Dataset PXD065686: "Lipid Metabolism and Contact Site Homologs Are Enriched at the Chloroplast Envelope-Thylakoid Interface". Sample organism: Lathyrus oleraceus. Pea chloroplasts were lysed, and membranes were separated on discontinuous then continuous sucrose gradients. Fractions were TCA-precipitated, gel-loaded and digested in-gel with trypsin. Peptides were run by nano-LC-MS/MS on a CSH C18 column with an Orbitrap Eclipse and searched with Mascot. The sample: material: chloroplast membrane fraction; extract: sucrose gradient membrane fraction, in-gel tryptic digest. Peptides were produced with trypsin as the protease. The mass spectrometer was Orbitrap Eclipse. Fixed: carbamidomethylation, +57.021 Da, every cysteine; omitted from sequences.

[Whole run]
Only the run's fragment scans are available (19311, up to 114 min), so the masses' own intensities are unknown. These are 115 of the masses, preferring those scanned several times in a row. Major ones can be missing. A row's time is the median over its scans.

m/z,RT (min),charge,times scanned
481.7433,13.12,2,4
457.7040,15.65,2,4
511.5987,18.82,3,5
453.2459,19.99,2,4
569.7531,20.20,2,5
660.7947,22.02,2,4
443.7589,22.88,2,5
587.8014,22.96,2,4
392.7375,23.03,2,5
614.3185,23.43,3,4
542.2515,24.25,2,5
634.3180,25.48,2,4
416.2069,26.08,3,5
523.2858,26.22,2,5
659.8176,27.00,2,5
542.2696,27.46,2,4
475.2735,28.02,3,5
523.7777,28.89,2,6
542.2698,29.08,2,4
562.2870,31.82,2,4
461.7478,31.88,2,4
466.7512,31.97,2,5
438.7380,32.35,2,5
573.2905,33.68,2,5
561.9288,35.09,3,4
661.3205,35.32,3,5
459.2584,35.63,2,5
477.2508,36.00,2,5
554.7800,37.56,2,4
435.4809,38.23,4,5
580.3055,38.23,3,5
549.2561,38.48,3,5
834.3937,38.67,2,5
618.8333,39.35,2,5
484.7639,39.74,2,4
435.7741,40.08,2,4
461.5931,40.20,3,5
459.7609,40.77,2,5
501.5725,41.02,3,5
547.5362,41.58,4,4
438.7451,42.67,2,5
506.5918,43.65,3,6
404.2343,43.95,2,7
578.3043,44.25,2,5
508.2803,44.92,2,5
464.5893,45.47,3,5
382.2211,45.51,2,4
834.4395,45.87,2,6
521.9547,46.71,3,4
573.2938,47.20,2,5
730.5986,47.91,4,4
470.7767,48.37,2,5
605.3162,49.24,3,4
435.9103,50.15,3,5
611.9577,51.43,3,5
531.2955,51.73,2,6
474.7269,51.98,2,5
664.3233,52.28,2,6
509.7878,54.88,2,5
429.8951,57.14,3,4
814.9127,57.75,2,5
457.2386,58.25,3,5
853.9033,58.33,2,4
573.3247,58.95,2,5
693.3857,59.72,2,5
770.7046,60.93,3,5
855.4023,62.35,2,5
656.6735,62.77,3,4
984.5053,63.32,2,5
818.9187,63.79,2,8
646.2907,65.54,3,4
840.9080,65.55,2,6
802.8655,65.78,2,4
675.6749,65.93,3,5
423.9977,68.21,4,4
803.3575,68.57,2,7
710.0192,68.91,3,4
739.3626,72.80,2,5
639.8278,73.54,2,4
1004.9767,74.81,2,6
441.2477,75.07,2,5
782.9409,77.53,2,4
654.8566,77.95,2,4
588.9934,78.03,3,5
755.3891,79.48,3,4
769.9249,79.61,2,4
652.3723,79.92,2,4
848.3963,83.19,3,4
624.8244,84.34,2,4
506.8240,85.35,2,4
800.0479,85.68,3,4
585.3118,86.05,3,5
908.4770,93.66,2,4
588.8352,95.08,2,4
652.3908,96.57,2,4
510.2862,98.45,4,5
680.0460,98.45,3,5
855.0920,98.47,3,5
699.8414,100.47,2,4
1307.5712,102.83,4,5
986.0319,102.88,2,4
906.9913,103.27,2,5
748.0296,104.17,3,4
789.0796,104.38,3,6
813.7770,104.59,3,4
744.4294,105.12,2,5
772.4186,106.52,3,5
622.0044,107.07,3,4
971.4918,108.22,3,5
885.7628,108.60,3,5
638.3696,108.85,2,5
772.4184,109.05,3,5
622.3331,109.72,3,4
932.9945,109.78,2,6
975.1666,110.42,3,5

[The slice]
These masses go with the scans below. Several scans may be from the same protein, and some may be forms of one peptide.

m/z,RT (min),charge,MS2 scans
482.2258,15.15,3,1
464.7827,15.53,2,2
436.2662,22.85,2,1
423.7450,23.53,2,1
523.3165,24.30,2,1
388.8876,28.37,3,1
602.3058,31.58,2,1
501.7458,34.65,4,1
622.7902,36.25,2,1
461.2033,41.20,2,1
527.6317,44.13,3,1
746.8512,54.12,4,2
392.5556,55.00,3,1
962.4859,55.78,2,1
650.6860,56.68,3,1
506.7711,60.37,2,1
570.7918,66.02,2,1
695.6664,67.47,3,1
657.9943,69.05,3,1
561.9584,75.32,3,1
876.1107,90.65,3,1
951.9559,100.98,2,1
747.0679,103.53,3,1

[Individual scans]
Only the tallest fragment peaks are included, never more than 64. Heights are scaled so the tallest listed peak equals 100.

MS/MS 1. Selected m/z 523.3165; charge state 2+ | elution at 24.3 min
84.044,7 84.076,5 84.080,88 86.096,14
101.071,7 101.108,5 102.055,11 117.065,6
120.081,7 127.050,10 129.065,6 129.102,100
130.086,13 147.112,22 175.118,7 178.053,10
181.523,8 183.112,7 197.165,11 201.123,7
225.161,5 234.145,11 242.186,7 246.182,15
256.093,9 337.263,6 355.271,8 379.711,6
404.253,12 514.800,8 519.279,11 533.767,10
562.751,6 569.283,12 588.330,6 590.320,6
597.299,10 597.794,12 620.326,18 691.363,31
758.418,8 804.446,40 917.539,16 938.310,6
Peak annotations:
- 84.080: K-NH3 immonium
- 86.096: L/I immonium
- 101.108: a1+
- 129.102: y1-H2O+
- 130.086: y1-NH3+
- 147.112: y1+
- 225.161: b2-NH3+
- 234.145: y2+
- 242.186: b2+
- 337.263: b3-H2O+
- 355.271: b3+
- 404.253: y4+
- 514.800: parent-NH3++
- 519.279: y5+
- 620.326: y6+
- 691.363: y7+
- 804.446: y8+
- 917.539: y9+
Proposed peptides:
- KLIATN[+0.9840]GLSK: confident, 99%

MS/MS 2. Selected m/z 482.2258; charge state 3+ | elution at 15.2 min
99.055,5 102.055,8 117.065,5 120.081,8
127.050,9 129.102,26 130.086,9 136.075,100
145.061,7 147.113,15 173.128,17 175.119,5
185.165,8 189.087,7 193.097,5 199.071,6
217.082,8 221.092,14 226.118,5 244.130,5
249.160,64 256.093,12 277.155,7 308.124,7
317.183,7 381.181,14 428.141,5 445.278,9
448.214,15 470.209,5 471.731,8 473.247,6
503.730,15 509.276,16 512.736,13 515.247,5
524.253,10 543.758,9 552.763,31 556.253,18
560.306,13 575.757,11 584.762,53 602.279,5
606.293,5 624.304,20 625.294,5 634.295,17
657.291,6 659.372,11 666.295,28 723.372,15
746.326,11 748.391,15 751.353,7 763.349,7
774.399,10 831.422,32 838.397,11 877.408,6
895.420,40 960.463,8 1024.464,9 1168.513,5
Peak annotations:
- 102.055: E immonium
- 117.065: internal GS-CO
- 127.050: internal GS-H2O
- 129.102: y1-H2O+
- 130.086: y1-NH3+
- 136.075: Y immonium
- 145.061: internal GS
- 147.113: y1+
- 189.087: internal SE-CO
- 193.097: internal YG-CO
- 199.071: internal SE-H2O
- 217.082: internal SE
- 221.092: internal YG
- 244.130: internal DK
- 249.160: a2+
- 277.155: b2+
- 308.124: internal YGS
- 317.183: y3-CH4SO+
- 381.181: y3+
- 445.278: y4-CH4SO+
- 448.214: y8++
- 503.730: y9-H2O++
- 509.276: y4+
- 512.736: y9++
- 524.253: y10-CH4SO++
- 552.763: y11-CH4SO++
- 556.253: y10++
- 560.306: y5-CH4SO+
- 575.757: y11-H2O++
- 584.762: y11++
- 606.293: y5-H2O+
- 624.304: y5+
- 634.295: y12-CH4SO++
- 657.291: y12-H2O++
- 659.372: y6-CH4SO+
- 666.295: y12++
- 723.372: y6+
- 774.399: y7-CH4SO+
- 831.422: y8-CH4SO+
- 838.397: y7+
- 877.408: y8-H2O+
- 895.420: y8+
- 960.463: y9-CH4SO+
- 1024.464: y9+
- 1168.513: y11+
Proposed peptides:
- IYGSEGDVDKSM[+15.9949]K: confident, 99%

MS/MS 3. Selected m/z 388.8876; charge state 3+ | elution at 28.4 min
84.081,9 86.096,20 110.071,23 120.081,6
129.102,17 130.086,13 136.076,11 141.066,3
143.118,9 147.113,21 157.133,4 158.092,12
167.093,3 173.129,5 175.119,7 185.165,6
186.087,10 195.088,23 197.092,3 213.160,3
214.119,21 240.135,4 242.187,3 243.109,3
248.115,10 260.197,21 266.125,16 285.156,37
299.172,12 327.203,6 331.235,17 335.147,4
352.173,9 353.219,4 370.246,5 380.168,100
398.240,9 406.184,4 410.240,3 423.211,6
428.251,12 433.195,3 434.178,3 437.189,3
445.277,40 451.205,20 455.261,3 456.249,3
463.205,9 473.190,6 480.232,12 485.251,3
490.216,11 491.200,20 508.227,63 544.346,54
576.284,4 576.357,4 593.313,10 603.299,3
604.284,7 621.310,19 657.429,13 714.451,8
Peak annotations:
- 84.081: K-NH3 immonium
- 86.096: L/I immonium
- 110.071: H immonium
- 129.102: y1-H2O+
- 130.086: y1-NH3+
- 147.113: y1+
- 158.092: internal AN-CO
- 167.093: a2+
- 185.165: internal LV-CO
- 186.087: internal AN
- 195.088: b2+
- 213.160: internal LV
- 214.119: internal VN
- 242.187: y2-H2O+
- 243.109: internal GAN
- 248.115: b3-H2O+
- 260.197: y2+
- 266.125: b3+
- 285.156: internal VNA
- 299.172: internal NAL
- 327.203: internal LVN
- 331.235: y3+
- 352.173: a4+
- 380.168: b4+
- 398.240: internal LVNA
- 423.211: a5+
- 428.251: y4-NH3+
- 433.195: b5-H2O+
- 434.178: b5-NH3+
- 445.277: y4+
- 451.205: b5+
- 480.232: a6+
- 490.216: b6-H2O+
- 491.200: b6-NH3+
- 508.227: b6+
- 544.346: y5+
- 593.313: a7+
- 603.299: b7-H2O+
- 604.284: b7-NH3+
- 621.310: b7+
- 657.429: y6+
- 714.451: y7+
Proposed peptides:
- HGANAGLVNALK: confident, 99%

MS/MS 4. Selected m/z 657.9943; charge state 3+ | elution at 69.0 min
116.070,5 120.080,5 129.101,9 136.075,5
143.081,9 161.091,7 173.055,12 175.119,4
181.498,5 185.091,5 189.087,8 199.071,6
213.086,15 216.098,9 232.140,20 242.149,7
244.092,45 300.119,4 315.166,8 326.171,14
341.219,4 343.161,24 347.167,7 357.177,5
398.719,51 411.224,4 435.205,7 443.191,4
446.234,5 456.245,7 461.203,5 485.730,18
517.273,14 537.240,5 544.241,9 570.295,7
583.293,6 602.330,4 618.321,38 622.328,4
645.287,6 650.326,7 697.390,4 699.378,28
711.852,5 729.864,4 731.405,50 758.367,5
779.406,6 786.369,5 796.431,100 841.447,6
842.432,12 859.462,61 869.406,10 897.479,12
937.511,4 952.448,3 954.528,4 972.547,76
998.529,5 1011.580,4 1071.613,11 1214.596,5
Peak annotations:
- 120.080: F immonium
- 129.101: y1-H2O+
- 161.091: a2+
- 189.087: b2+
- 326.171: internal PDL
- 398.719: y7++
- 461.203: internal PFSE
- 537.240: internal PPNNN
- 570.295: internal PDLPF
- 602.330: y5+
- 650.326: internal PPNNNI
- 699.378: y6+
- 729.864: y13++
- 758.367: b7+
- 779.406: y7-NH3+
- 796.431: y7+
- 897.479: y8+
- 998.529: y9+
- 1214.596: y11+
Proposed peptides:
- STPDLPFSETTPPNNNIK: fairly confident, 90%
Probably mixed in: DGAVLQLTAVDGR (2+), giving b2+ 173.055, y1+ 175.119, y2+ 232.140, b3+ 244.092, b4+ 343.161, y3+ 347.167, y4+ 446.234, b5+ 456.245, y5+ 517.273, y6+ 618.321, b7+ 697.390, y7+ 731.405, y8+ 859.462, y9+ 972.547, y10+ 1071.613

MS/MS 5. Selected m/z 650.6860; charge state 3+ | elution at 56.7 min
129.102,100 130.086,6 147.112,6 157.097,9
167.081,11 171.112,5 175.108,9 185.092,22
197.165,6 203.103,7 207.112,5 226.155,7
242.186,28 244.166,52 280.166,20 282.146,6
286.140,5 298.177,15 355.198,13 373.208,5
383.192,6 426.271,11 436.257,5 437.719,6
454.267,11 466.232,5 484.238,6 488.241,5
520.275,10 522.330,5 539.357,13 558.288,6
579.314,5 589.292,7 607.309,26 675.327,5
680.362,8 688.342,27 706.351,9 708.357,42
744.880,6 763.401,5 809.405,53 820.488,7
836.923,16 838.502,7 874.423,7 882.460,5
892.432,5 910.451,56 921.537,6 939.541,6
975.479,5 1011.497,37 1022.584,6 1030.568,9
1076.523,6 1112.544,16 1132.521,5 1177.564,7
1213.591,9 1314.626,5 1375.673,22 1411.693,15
Peak annotations:
- 129.102: y1-H2O+
- 130.086: y1-NH3+
- 147.112: y1+
- 157.097: internal PS-CO
- 167.081: internal PS-H2O
- 175.108: internal TT-CO
- 185.092: internal PS
- 203.103: internal TT
- 226.155: y2-H2O+
- 242.186: b2+
- 244.166: y2+
- 280.166: internal PSI-H2O
- 298.177: internal PSI
- 355.198: y3-H2O+
- 373.208: y3+
- 426.271: b4+
- 520.275: y4+
- 522.330: b5-NH3+
- 539.357: b5+
- 589.292: y5-H2O+
- 607.309: y5+
- 706.351: y13++
- 708.357: y6+
- 809.405: y7+
- 820.488: b8-H2O+
- 838.502: b8+
- 892.432: y8-H2O+
- 910.451: y8+
- 921.537: b9-H2O+
- 1011.497: y9+
- 1022.584: b10-H2O+
- 1112.544: y10+
- 1213.591: y11+
- 1411.693: y13+
Proposed peptides:
- LKPSIPTTTTTTTSFEPK: confident, 99%

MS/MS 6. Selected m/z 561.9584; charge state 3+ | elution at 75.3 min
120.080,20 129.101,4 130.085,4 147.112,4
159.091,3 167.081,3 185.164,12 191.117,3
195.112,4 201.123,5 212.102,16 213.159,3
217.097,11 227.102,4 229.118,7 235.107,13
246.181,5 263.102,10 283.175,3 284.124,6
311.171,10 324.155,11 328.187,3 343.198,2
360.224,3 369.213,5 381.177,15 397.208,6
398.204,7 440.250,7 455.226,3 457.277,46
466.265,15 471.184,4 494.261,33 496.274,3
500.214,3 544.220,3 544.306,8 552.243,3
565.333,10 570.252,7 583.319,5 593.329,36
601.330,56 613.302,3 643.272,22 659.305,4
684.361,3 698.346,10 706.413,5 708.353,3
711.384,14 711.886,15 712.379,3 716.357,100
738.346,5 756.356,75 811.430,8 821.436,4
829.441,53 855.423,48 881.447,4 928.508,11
Peak annotations:
- 120.080: F immonium
- 129.101: y1-H2O+
- 130.085: y1-NH3+
- 147.112: y1+
- 185.164: internal IV-CO
- 195.112: internal PP
- 201.123: internal ID-CO
- 212.102: internal PN
- 213.159: internal IV
- 227.102: internal PE
- 229.118: internal ID
- 235.107: a2+
- 246.181: y2+
- 263.102: b2+
- 284.124: internal PEG
- 311.171: internal PNV
- 324.155: internal PPE
- 328.187: internal VID
- 343.198: y3-NH3+
- 360.224: y3+
- 381.177: internal PPEG
- 397.208: internal PEGI
- 398.204: internal SPNV
- 440.250: y4-NH3+
- 457.277: y4+
- 494.261: internal PPEGI
- 496.274: internal PEGIV
- 544.306: y5+
- 583.319: y6-H2O+
- 593.329: internal PPEGIV
- 601.330: y6+
- 643.272: b6+
- 698.346: y7-H2O+
- 711.384: y14++
- 711.886: y14++ 13C
- 716.357: y7+
- 738.346: b7-H2O+
- 756.356: b7+
- 811.430: y8-H2O+
- 829.441: y8+
- 855.423: b8+
- 928.508: y9+
Proposed peptides:
- FDPPEGIVIDGSPNVK: confident, 99%

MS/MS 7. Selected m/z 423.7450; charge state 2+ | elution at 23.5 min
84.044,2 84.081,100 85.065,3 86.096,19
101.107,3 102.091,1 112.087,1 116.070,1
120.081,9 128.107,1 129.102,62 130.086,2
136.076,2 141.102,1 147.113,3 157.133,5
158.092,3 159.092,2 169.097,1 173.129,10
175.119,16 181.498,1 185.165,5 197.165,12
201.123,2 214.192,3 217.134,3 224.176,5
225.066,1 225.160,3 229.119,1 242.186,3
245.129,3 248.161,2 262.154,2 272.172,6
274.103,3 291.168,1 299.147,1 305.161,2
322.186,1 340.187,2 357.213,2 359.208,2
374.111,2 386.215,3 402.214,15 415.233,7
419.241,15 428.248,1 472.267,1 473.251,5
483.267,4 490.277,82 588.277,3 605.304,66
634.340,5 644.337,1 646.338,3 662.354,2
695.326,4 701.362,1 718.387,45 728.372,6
Peak annotations:
- 84.081: K-NH3 immonium
- 86.096: L/I immonium
- 101.107: a1+
- 112.087: R-NH3 immonium
- 120.081: F immonium
- 141.102: internal AP-CO
- 158.092: y1-NH3+
- 169.097: internal AP
- 175.119: y1+
- 201.123: internal LD-CO
- 214.192: a2+
- 217.134: internal PF-CO
- 224.176: b2-H2O+
- 225.160: b2-NH3+
- 229.119: internal LD
- 242.186: b2+
- 245.129: internal PF
- 305.161: y2-NH3+
- 322.186: y2+
- 340.187: b3-NH3+
- 357.213: b3+
- 402.214: y3-NH3+
- 415.233: parent-NH3++
- 419.241: y3+
- 428.248: b4+
- 472.267: y4-H2O+
- 473.251: y4-NH3+
- 490.277: y4+
- 588.277: y5-NH3+
- 605.304: y5+
- 701.362: y6-NH3+
- 718.387: y6+
Proposed peptides:
- KLDAPFR: confident, 99%

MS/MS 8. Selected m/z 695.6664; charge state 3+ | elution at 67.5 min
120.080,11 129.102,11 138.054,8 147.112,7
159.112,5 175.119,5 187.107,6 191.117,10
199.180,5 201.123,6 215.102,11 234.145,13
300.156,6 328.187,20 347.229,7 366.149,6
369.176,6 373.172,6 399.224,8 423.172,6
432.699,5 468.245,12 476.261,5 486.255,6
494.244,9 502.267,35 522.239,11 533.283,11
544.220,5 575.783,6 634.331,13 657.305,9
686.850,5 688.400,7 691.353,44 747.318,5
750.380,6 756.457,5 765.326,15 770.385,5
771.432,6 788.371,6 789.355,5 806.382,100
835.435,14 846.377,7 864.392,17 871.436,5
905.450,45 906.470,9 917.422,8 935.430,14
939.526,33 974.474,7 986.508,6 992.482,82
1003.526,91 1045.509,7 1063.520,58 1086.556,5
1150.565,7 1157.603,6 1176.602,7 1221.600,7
Peak annotations:
- 120.080: F immonium
- 129.102: y1-H2O+
- 147.112: y1+
- 191.117: a2+
- 234.145: y2+
- 347.229: y3+
- 366.149: b3+
- 423.172: b4+
- 494.244: a5+
- 522.239: b5+
- 575.783: y10++
- 688.400: y6+
- 747.318: b8-H2O+
- 765.326: b8+
- 846.377: b9-H2O+
- 864.392: b9+
- 871.436: b10-CH4SO+
- 905.450: y8-NH3+
- 917.422: b10-H2O+
- 935.430: b10+
- 1150.565: y10+
- 1221.600: y11+
Proposed peptides:
- AFM[+15.9949]GVGEGVAMPAM[+31.9898]NNILSK: leaning, 70%
- AFM[+15.9949]GVGEGVAM[+31.9898]PAMNNILSK: doubtful, 20%
The doubt is over which residue is modified.

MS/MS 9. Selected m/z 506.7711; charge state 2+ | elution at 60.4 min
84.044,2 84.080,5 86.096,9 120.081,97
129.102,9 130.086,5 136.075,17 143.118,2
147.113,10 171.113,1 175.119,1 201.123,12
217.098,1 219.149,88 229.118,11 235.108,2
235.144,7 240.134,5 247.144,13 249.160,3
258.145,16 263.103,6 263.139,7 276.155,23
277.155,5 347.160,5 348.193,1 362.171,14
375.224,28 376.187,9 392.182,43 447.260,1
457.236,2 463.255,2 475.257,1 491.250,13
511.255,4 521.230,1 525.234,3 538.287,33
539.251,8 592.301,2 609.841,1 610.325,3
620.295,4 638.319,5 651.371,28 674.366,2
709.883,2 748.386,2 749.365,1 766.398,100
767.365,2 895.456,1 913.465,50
Peak annotations:
- 84.044: E-H2O immonium
- 84.080: K-NH3 immonium
- 86.096: L/I immonium
- 120.081: F immonium
- 129.102: y1-H2O+
- 130.086: y1-NH3+
- 136.075: Y immonium
- 147.113: y1+
- 201.123: internal DI-CO
- 219.149: a2+
- 229.118: internal DI
- 235.108: internal FD-CO
- 235.144: internal YV-CO
- 247.144: b2+
- 249.160: internal IY-CO
- 258.145: y2-H2O+
- 263.103: internal FD
- 263.139: internal YV
- 276.155: y2+
- 277.155: internal IY
- 362.171: b3+
- 375.224: y3+
- 376.187: internal FDI
- 392.182: internal DIY
- 447.260: a4+
- 457.236: y7++
- 475.257: b4+
- 491.250: internal DIYV
- 538.287: y4+
- 539.251: internal FDIY
- 610.325: a5+
- 638.319: b5+
- 651.371: y5+
- 748.386: y6-H2O+
- 749.365: y6-NH3+
- 766.398: y6+
- 895.456: y7-H2O+
- 913.465: y7+
Proposed peptides:
- VFDIYVEK: confident, 99%

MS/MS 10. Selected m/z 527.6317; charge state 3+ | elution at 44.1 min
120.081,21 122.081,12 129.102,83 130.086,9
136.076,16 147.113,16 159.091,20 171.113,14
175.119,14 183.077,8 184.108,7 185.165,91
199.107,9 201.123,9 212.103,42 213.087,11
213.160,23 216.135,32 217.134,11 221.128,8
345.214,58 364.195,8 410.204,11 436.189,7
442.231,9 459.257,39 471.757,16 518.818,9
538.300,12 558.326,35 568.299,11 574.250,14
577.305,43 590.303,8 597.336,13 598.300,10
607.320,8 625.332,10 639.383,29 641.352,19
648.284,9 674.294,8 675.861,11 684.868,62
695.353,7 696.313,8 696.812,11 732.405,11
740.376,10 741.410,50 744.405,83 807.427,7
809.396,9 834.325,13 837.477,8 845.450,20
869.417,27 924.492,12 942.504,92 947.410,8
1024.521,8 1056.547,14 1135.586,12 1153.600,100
Peak annotations:
- 129.102: y1-H2O+
- 130.086: y1-NH3+
- 147.113: y1+
- 159.091: W immonium
- 171.113: internal PT-CO
- 184.108: internal PN-CO
- 185.165: a2+
- 199.107: internal PT
- 201.123: internal LS
- 212.103: internal PN
- 213.160: b2+
- 216.135: internal SK
- 221.128: y4-H2O++
- 345.214: y3+
- 364.195: y6-NH3++
- 410.204: internal PNPT
- 442.231: y4-NH3+
- 459.257: y4+
- 471.757: y8++
- 558.326: y5+
- 568.299: y10-H2O++
- 577.305: y10++
- 598.300: internal PTWVN
- 639.383: b6+
- 641.352: y11++
- 675.861: y12-H2O++
- 684.868: y12++
- 695.353: internal PNPTWV
- 732.405: y13-H2O++
- 741.410: y13++
- 744.405: y6+
- 837.477: b8+
- 845.450: y7+
- 924.492: y8-H2O+
- 942.504: y8+
- 1056.547: y9+
- 1135.586: y10-H2O+
- 1153.600: y10+
Proposed peptides:
- VLSKPNPTWVNPTK: confident, 99%

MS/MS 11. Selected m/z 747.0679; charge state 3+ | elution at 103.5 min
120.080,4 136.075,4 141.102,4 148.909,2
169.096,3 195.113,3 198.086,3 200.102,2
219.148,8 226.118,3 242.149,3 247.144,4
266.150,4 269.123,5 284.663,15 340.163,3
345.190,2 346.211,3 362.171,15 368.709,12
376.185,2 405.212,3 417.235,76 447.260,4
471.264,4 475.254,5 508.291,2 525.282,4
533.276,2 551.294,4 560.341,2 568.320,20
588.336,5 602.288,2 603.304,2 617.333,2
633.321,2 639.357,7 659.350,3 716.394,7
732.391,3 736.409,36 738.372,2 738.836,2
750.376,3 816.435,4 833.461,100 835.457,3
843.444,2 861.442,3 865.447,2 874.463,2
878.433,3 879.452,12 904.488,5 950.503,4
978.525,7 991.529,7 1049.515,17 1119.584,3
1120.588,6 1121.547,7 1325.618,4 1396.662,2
Peak annotations:
- 120.080: F immonium
- 136.075: Y immonium
- 141.102: internal AP-CO
- 169.096: internal AP
- 195.113: internal PP
- 200.102: internal AQ
- 219.148: a2+
- 242.149: internal LQ
- 247.144: b2+
- 266.150: internal APP
- 284.663: y5++
- 362.171: b3+
- 368.709: y7++
- 376.185: internal FDI
- 405.212: internal LQY
- 417.235: y8++
- 447.260: a4+
- 471.264: y4+
- 475.254: b4+
- 551.294: y5-NH3+
- 560.341: a5+
- 568.320: y5+
- 588.336: b5+
- 639.357: y6+
- 716.394: b6+
- 736.409: y7+
- 816.435: y8-NH3+
- 833.461: y8+
- 861.442: b7-H2O+
- 874.463: y17-NH3++
- 879.452: b7+
- 904.488: y9+
- 978.525: b8+
- 991.529: y10+
- 1119.584: y11+
- 1120.588: b10+
Proposed peptides:
- VFDILQYVAAQSAPPAPPAQR: confident, 99%

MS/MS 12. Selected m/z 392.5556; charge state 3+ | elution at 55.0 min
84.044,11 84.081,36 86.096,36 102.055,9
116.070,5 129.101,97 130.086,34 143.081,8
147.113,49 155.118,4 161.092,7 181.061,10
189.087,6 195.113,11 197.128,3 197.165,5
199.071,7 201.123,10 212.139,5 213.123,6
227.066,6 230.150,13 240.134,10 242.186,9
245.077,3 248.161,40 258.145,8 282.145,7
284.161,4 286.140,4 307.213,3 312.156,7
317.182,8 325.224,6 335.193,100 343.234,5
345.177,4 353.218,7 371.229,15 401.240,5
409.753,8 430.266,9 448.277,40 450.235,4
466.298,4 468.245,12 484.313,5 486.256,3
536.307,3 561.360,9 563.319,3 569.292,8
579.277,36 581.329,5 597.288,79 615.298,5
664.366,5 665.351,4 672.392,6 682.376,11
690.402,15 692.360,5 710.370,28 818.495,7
Peak annotations:
- 84.044: E-H2O immonium
- 84.081: K-NH3 immonium
- 86.096: L/I immonium
- 102.055: a1+
- 116.070: y2-NH3++
- 129.101: y1-H2O+
- 130.086: y1-NH3+
- 147.113: y1+
- 161.092: internal ST-CO
- 189.087: internal ST
- 201.123: internal LS
- 227.066: b2-H2O+
- 230.150: y2-H2O+
- 240.134: internal KE-H2O
- 242.186: internal IK
- 245.077: b2+
- 248.161: y2+
- 258.145: internal KE
- 317.182: y3-H2O+
- 335.193: y3+
- 353.218: internal IKE-H2O
- 371.229: internal IKE
- 401.240: y7-NH3++
- 409.753: y7++
- 430.266: y4-H2O+
- 448.277: y4+
- 466.298: y8++
- 468.245: b4-H2O+
- 484.313: internal IKEL
- 486.256: b4+
- 561.360: y5+
- 597.288: b5-H2O+
- 615.298: b5+
- 672.392: y6-H2O+
- 690.402: y6+
- 710.370: b6-H2O+
- 818.495: y7+
Proposed peptides:
- EDIKELLSTK: confident, 99%

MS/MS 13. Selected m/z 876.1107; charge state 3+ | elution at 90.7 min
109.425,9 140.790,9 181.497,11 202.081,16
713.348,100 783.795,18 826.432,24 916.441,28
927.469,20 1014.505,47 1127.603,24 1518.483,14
Peak annotations:
- 202.081: b2+
- 713.348: y6+
- 826.432: y7+
- 916.441: b9+
- 927.469: y8+
- 1014.505: y9+
- 1127.603: y10+
Proposed peptides:
- NSSLSDQLAPLANSTLSTLPEDQPK: fairly confident, 90%

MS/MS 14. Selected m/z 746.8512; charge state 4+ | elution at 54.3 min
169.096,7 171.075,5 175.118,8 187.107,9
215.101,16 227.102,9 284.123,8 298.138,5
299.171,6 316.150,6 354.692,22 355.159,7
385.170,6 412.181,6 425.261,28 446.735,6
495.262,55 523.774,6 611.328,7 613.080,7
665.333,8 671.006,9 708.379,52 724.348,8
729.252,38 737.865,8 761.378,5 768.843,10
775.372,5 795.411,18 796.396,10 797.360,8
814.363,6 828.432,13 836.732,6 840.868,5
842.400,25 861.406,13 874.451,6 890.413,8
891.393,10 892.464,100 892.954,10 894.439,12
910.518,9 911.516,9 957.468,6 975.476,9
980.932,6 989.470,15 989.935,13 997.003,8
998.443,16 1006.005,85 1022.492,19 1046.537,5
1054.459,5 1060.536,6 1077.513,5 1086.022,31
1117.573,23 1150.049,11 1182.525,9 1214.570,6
Peak annotations:
- 169.096: internal PA
- 175.118: y1+
- 187.107: a2+
- 215.101: b2+
- 227.102: internal PE
- 284.123: internal GPE
- 298.138: b3-H2O+
- 316.150: b3+
- 354.692: y6++
- 355.159: internal PEQ
- 385.170: b4-H2O+
- 412.181: internal GPEQ
- 425.261: y3+
- 446.735: y8++
- 495.262: y9++
- 523.774: y10++
- 611.328: y5+
- 665.333: y13++
- 671.006: y19+++
- 708.379: y6+
- 724.348: y20+++
- 795.411: y7+
- 814.363: b8+
- 828.432: y16++
- 842.400: y23+++
- 861.406: y24+++
- 874.451: y8-H2O+
- 890.413: y25+++
- 892.464: y8+
- 892.954: y17++
- 957.468: y18++
- 989.935: b19-NH3++
- 997.003: y19-H2O++
- 998.443: b19++
- 1006.005: y19++
- 1046.537: y10+
- 1077.513: y20-NH3++
- 1086.022: y20++
- 1117.573: y11+
- 1150.049: y21++
- 1214.570: y22++
Proposed peptides:
- VDTSGPEQCPEEGRLPDAGPPSPADHLR: confident, 99%

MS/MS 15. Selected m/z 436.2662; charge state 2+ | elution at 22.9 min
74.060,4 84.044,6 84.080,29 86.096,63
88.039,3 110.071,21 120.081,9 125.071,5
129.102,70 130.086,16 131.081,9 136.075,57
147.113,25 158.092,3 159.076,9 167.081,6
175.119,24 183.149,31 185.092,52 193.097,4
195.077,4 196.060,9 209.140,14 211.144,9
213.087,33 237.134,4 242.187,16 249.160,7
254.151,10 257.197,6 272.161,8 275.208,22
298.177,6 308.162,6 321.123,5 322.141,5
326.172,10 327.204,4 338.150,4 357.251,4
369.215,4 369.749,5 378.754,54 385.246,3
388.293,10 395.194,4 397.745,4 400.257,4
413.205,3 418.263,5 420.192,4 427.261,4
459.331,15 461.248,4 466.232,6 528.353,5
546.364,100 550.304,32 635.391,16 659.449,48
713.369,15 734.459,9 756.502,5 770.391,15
Peak annotations:
- 84.080: K-NH3 immonium
- 86.096: L/I immonium
- 88.039: a1+
- 129.102: y1-H2O+
- 130.086: y1-NH3+
- 131.081: internal SA-CO
- 147.113: y1+
- 159.076: internal SA
- 183.149: internal PI-CO
- 185.092: a2+
- 195.077: b2-H2O+
- 211.144: internal PI
- 213.087: b2+
- 242.187: internal LK
- 254.151: internal ISA-H2O
- 257.197: y2-H2O+
- 272.161: internal ISA
- 275.208: y2+
- 298.177: a3+
- 308.162: b3-H2O+
- 326.172: b3+
- 369.215: internal PISA
- 369.749: y7-H2O++
- 378.754: y7++
- 385.246: internal ISAL
- 388.293: y3+
- 395.194: b4-H2O+
- 400.257: internal SALK
- 413.205: b4+
- 427.261: parent-H2O++
- 459.331: y4+
- 466.232: b5-H2O+
- 528.353: y5-H2O+
- 546.364: y5+
- 659.449: y6+
- 756.502: y7+
Proposed peptides:
- DPISALKK: confident, 99%

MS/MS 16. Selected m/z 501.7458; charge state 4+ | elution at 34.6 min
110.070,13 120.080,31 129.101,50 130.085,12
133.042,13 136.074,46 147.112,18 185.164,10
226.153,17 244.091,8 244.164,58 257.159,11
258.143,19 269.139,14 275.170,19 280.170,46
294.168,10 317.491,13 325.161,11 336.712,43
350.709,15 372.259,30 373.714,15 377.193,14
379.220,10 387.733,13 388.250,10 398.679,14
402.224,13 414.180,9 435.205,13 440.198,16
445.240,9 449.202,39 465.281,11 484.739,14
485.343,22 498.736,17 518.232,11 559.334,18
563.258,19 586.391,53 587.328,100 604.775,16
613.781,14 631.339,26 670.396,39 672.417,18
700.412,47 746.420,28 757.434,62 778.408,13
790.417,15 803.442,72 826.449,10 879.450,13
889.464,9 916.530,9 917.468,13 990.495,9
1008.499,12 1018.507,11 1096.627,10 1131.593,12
Peak annotations:
- 110.070: H immonium
- 120.080: F immonium
- 129.101: y1-H2O+
- 130.085: y1-NH3+
- 147.112: y1+
- 257.159: y2-H2O+
- 258.143: y2-NH3+
- 275.170: y2+
- 325.161: b7++
- 388.250: y3+
- 398.679: b8++
- 440.198: b9-H2O++
- 449.202: b9++
- 498.736: b10++
- 563.258: b11++
- 604.775: b12-H2O++
- 613.781: b12++
- 631.339: y5+
- 778.408: y6+
- 879.450: y7+
- 990.495: y8-H2O+
- 1008.499: y8+
Proposed peptides:
- HSGRPGGM[+15.9949]TVETFDQLQK: confident, 99%
Probably mixed in: YGRPLLGCTIKPK (3+), giving y2+ 244.164, y3+ 372.259, b3+ 377.193, y4+ 485.343, y5+ 586.391, b5+ 587.328, b6+ 700.412, y6+ 746.420, b7+ 757.434, y7+ 803.442, y8+ 916.530, b8+ 917.468, b9+ 1018.507, b10+ 1131.593

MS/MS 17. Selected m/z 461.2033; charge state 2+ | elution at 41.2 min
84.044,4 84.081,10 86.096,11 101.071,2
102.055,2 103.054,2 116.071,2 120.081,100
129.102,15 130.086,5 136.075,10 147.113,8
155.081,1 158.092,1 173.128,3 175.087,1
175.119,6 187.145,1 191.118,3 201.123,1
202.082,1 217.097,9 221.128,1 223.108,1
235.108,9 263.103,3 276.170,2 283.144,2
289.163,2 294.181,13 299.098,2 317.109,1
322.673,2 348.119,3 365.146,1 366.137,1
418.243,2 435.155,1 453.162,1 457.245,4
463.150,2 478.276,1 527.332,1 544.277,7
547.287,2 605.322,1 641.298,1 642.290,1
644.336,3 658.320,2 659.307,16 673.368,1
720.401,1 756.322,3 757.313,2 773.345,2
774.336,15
Peak annotations:
- 84.081: K-NH3 immonium
- 120.081: F immonium
- 129.102: y1-H2O+
- 130.086: y1-NH3+
- 136.075: Y immonium
- 147.113: y1+
- 235.108: a2+
- 263.103: b2+
- 276.170: y2-H2O+
- 294.181: y2+
- 457.245: y3+
- 544.277: y4+
- 641.298: y5-H2O+
- 659.307: y5+
- 756.322: y6-H2O+
- 774.336: y6+
Proposed peptides:
- FDN[+0.9840]SYFK: confident, 99%

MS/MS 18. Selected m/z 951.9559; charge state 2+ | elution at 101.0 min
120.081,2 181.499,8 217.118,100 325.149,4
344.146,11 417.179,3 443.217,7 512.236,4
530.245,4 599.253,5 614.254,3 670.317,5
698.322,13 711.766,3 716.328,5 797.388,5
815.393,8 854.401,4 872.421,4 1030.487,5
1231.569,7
Peak annotations:
- 217.118: y2+
- 344.146: b3+
- 443.217: b4+
- 512.236: b5-H2O+
- 530.245: b5+
- 698.322: b6-H2O+
- 716.328: b6+
- 797.388: b7-H2O+
- 815.393: b7+
- 1030.487: b9+
- 1231.569: b11+
Proposed peptides:
- DDIVSWVQSNSPSASIPT: fairly confident, 90%

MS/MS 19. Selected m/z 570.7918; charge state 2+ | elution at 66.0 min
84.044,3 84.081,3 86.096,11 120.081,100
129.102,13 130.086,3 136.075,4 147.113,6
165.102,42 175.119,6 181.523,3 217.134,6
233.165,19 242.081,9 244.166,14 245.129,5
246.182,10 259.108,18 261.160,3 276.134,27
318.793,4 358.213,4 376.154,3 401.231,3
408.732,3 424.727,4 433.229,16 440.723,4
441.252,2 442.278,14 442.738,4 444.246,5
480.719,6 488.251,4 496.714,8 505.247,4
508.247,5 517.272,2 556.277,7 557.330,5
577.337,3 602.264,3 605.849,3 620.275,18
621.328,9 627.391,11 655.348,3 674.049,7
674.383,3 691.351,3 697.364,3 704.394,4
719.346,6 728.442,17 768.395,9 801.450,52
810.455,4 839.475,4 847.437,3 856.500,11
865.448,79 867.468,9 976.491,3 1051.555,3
Peak annotations:
- 84.044: Q-NH3 immonium
- 84.081: K-NH3 immonium
- 86.096: L/I immonium
- 120.081: F immonium
- 129.102: y1-H2O+
- 130.086: y1-NH3+
- 147.113: y1+
- 217.134: internal PF-CO
- 233.165: internal FL-CO
- 245.129: internal PF
- 246.182: y2+
- 259.108: b2-NH3+
- 261.160: internal FL
- 276.134: b2+
- 358.213: internal PFL
- 376.154: internal LM[+15.9949]D
- 401.231: y7-CH4SO++
- 433.229: y7++
- 444.246: y4-CH4SO+
- 488.251: y8-H2O++
- 505.247: internal PFLM[+15.9949]
- 508.247: y4+
- 557.330: y5-CH4SO+
- 620.275: internal PFLM[+15.9949]D
- 621.328: y5+
- 704.394: y6-CH4SO+
- 719.346: internal PFLM[+15.9949]DV
- 768.395: y6+
- 801.450: y7-CH4SO+
- 847.437: y7-H2O+
- 865.448: y7+
- 976.491: y8-NH3+
Proposed peptides:
- FQPFLM[+15.9949]DVK: confident, 99%

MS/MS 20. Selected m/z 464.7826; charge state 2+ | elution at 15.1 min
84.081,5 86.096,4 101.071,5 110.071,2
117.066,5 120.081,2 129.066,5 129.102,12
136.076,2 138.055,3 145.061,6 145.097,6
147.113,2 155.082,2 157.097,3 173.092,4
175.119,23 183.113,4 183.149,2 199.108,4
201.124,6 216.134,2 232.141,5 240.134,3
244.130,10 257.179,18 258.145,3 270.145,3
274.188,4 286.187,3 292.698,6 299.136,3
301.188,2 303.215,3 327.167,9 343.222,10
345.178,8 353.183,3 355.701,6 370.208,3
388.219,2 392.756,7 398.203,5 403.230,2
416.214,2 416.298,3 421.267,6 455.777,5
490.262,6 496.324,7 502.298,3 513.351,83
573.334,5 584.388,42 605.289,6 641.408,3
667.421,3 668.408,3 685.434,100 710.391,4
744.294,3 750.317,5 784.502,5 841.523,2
Peak annotations:
- 84.081: K-NH3 immonium
- 86.096: L/I immonium
- 117.066: a2+
- 129.102: internal GV-CO
- 145.061: b2+
- 145.097: internal TA-CO
- 155.082: internal TA-H2O
- 157.097: internal GV
- 173.092: internal TA
- 175.119: y1+
- 183.113: internal VT-H2O
- 201.124: internal VT
- 216.134: a3+
- 240.134: internal GVT-H2O
- 244.130: b3+
- 257.179: y4++
- 258.145: internal GVT
- 270.145: internal TAP
- 286.187: y2-NH3+
- 292.698: y5++
- 303.215: y2+
- 327.167: b4-H2O+
- 343.222: y6++
- 345.178: b4+
- 388.219: a5+
- 392.756: y7++
- 398.203: b5-H2O+
- 416.214: b5+
- 416.298: y3+
- 421.267: y8++
- 455.777: parent-H2O++
- 496.324: y4-NH3+
- 513.351: y4+
- 584.388: y5+
- 667.421: y6-H2O+
- 668.408: y6-NH3+
- 685.434: y6+
- 784.502: y7+
- 841.523: y8+
Proposed peptides:
- SGVTAPIKR: confident, 99%

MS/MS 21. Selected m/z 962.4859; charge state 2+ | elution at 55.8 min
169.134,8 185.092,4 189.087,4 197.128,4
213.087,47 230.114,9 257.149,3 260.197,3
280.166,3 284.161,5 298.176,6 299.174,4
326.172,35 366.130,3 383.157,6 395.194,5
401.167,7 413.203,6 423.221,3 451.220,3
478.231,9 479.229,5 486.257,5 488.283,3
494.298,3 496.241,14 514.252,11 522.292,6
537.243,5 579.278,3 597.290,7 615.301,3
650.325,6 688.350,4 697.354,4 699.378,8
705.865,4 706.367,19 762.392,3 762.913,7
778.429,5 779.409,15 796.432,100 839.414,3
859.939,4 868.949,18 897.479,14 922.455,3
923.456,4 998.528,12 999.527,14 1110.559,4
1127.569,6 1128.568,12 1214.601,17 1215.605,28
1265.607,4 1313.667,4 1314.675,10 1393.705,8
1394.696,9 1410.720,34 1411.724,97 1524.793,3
Peak annotations:
- 189.087: b2+
- 260.197: y2+
- 284.161: internal PVS
- 326.172: internal PDL
- 383.157: b4-H2O+
- 401.167: b4+
- 413.203: internal PVSE
- 423.221: internal PDLP
- 486.257: a5+
- 488.283: y4+
- 496.241: b5-H2O+
- 514.252: b5+
- 522.292: internal PDLPV
- 537.243: internal PPNNN
- 615.301: internal PVSETT
- 650.325: internal PPNNNI
- 697.354: y13-NH3++
- 699.378: y6+
- 705.865: y13++
- 796.432: y7+
- 859.939: y16-NH3++
- 897.479: y8+
- 998.528: y9+
- 999.527: y9+ 13C
- 1127.569: y10+
- 1214.601: y11+
- 1313.667: y12+
- 1393.705: y13-NH3+
- 1410.720: y13+
Proposed peptides:
- STPDLPVSETTPPNNNIK: confident, 99%

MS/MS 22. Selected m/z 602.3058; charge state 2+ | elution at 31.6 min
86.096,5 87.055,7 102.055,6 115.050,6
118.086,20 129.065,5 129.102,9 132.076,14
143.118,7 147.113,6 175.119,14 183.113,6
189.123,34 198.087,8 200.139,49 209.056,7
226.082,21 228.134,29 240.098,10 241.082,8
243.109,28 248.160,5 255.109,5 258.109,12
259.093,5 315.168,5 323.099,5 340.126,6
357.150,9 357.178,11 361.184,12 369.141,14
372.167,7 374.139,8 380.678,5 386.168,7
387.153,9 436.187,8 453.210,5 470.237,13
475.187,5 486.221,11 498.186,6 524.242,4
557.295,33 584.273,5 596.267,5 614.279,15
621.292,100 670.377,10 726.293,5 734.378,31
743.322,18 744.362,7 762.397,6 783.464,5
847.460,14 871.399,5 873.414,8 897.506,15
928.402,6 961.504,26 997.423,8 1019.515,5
Peak annotations:
- 86.096: L/I immonium
- 87.055: a1+
- 102.055: E immonium
- 129.102: y1-H2O+
- 147.113: y1+
- 226.082: b2-NH3+
- 243.109: b2+
- 248.160: y2+
- 340.126: b3-NH3+
- 357.150: b3+
- 374.139: internal PM[+15.9949]E
- 453.210: b4-NH3+
- 470.237: b4+
- 475.187: internal PM[+15.9949]ET
- 524.242: y4+
- 557.295: y5-CH4SO+
- 621.292: y5+
- 670.377: y6-CH4SO+
- 734.378: y6+
- 783.464: y7-CH4SO+
- 847.460: y7+
- 897.506: y8-CH4SO+
- 961.504: y8+
Proposed peptides:
- NQNLLPM[+15.9949]ETK: confident, 99%
Probably mixed in: NLEEQEQGSAV (2+), giving y1+ 118.086, y2+ 189.123, b2+ 228.134, b3+ 357.178, b4+ 486.221, b5+ 614.279, b6+ 743.322, b8+ 928.402

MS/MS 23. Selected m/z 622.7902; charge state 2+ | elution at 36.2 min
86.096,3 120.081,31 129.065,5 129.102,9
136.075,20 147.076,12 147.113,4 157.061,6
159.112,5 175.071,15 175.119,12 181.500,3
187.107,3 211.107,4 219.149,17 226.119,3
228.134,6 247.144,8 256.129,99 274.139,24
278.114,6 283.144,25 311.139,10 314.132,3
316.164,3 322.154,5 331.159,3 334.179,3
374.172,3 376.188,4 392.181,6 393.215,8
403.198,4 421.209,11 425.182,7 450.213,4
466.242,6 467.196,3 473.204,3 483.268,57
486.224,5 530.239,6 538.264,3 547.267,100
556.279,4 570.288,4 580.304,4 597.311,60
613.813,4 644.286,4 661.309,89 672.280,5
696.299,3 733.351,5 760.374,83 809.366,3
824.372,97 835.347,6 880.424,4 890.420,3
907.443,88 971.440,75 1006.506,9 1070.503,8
Peak annotations:
- 120.081: F immonium
- 136.075: Y immonium
- 147.076: a2+
- 157.061: b2-H2O+
- 159.112: internal SV-CO
- 175.071: b2+
- 175.119: y1+
- 187.107: internal SV
- 219.149: internal VF-CO
- 226.119: internal PQ
- 247.144: internal VF
- 256.129: b3-H2O+
- 274.139: b3+
- 278.114: internal YN
- 283.144: internal FY-CO
- 311.139: internal FY
- 322.154: y2+
- 331.159: y5++
- 393.215: a4+
- 403.198: b4-H2O+
- 421.209: b4+
- 425.182: internal FYN
- 450.213: y3+
- 483.268: y4-CH4SO+
- 486.224: y7++
- 530.239: y4-NH3+
- 547.267: y4+
- 597.311: y5-CH4SO+
- 644.286: y5-NH3+
- 661.309: y5+
- 760.374: y6-CH4SO+
- 824.372: y6+
- 907.443: y7-CH4SO+
- 971.440: y7+
- 1006.506: y8-CH4SO+
- 1070.503: y8+
Proposed peptides:
- SSVFYNPQM[+15.9949]R: confident, 99%

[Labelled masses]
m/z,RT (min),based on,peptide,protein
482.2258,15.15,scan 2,IYGSEGDVDKSM[+15.9949]K,Smr domain-containing protein (A0A9D4XCW5)
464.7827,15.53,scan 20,SGVTAPIKR,Uncharacterized protein (A0A9D5ABA5)
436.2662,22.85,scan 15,DPISALKK,Pyruvate dehydrogenase E1 component subunit alpha (A0A9D4XM73)
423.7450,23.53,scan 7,KLDAPFR,Smr domain-containing protein (A0A9D4XCW5)
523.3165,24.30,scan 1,KLIATN[+0.9840]GLSK,Sodium-dependent phosphate transport protein 1 (A0A9D5AK93)
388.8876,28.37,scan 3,HGANAGLVNALK,L-ascorbate peroxidase (A0A9D4WQH1)
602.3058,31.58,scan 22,NQNLLPM[+15.9949]ETK,Smr domain-containing protein (A0A9D4XCW5)
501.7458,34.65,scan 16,HSGRPGGM[+15.9949]TVETFDQLQK,Large ribosomal subunit protein uL13c (A0A9D4XGX6)
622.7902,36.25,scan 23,SSVFYNPQM[+15.9949]R,a variant or close relative of Smr domain-containing protein (A0A9D4XCW5)
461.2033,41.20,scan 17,FDN[+0.9840]SYFK,L-ascorbate peroxidase (A0A9D4WQH1)
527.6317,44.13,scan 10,VLSKPNPTWVNPTK,Smr domain-containing protein (A0A9D4XCW5)
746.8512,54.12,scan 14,VDTSGPEQCPEEGRLPDAGPPSPADHLR,L-ascorbate peroxidase (A0A9D4WQH1)
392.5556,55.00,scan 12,EDIKELLSTK,L-ascorbate peroxidase (A0A9D4WQH1)
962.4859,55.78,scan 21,STPDLPVSETTPPNNNIK,a variant or close relative of Smr domain-containing protein (A0A9D4XCW5)
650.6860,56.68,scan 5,LKPSIPTTTTTTTSFEPK,Uncharacterized protein (A0A9D5ABA5)
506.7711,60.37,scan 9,VFDIYVEK,Smr domain-containing protein (A0A9D4XCW5)
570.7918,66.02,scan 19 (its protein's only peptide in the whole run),FQPFLM[+15.9949]DVK,glutathione transferase (A0A9D4WK05) (rests on one peptide)
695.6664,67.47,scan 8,AFM[+15.9949]GVGEGVAMPAM[+31.9898]NNILSK (site uncertain),Sodium-dependent phosphate transport protein 1 (A0A9D5AK93)
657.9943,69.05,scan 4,STPDLPFSETTPPNNNIK,Smr domain-containing protein (A0A9D4XCW5)
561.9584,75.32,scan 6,FDPPEGIVIDGSPNVK,L-ascorbate peroxidase (A0A9D4WQH1)
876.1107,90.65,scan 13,NSSLSDQLAPLANSTLSTLPEDQPK,a variant or close relative of Smr domain-containing protein (A0A9D4XCW5)
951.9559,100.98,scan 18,DDIVSWVQSNSPSASIPT,Smr domain-containing protein (A0A9D4XCW5)
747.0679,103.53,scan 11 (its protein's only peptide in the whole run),VFDILQYVAAQSAPPAPPAQR,HVA22-like protein (A0A9D4WJW5) (rests on one peptide)

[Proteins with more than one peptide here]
- Scans 1 and 8: 2 peptides of Sodium-dependent phosphate transport protein 1 (KIW84_054562, A0A9D5AK93). These scans cover residues 200-219 and 295-304 of its 510 residues.
- Scans 2, 4, 7, 9, 10, 13, 18, 21, 22 and 23: 10 peptides of Smr domain-containing protein (KIW84_042401, A0A9D4XCW5) or of its close relatives.
- Scans 3, 6, 12, 14 and 17: 5 peptides of L-ascorbate peroxidase (KIW84_052616, A0A9D4WQH1). These scans cover residues 112-121, 163-174, 215-242, 301-307 and 364-379 of its 442 residues.
- Scans 5 and 20: 2 peptides of Uncharacterized protein (KIW84_066526, A0A9D5ABA5). These scans cover residues 44-61 and 174-182 of its 426 residues.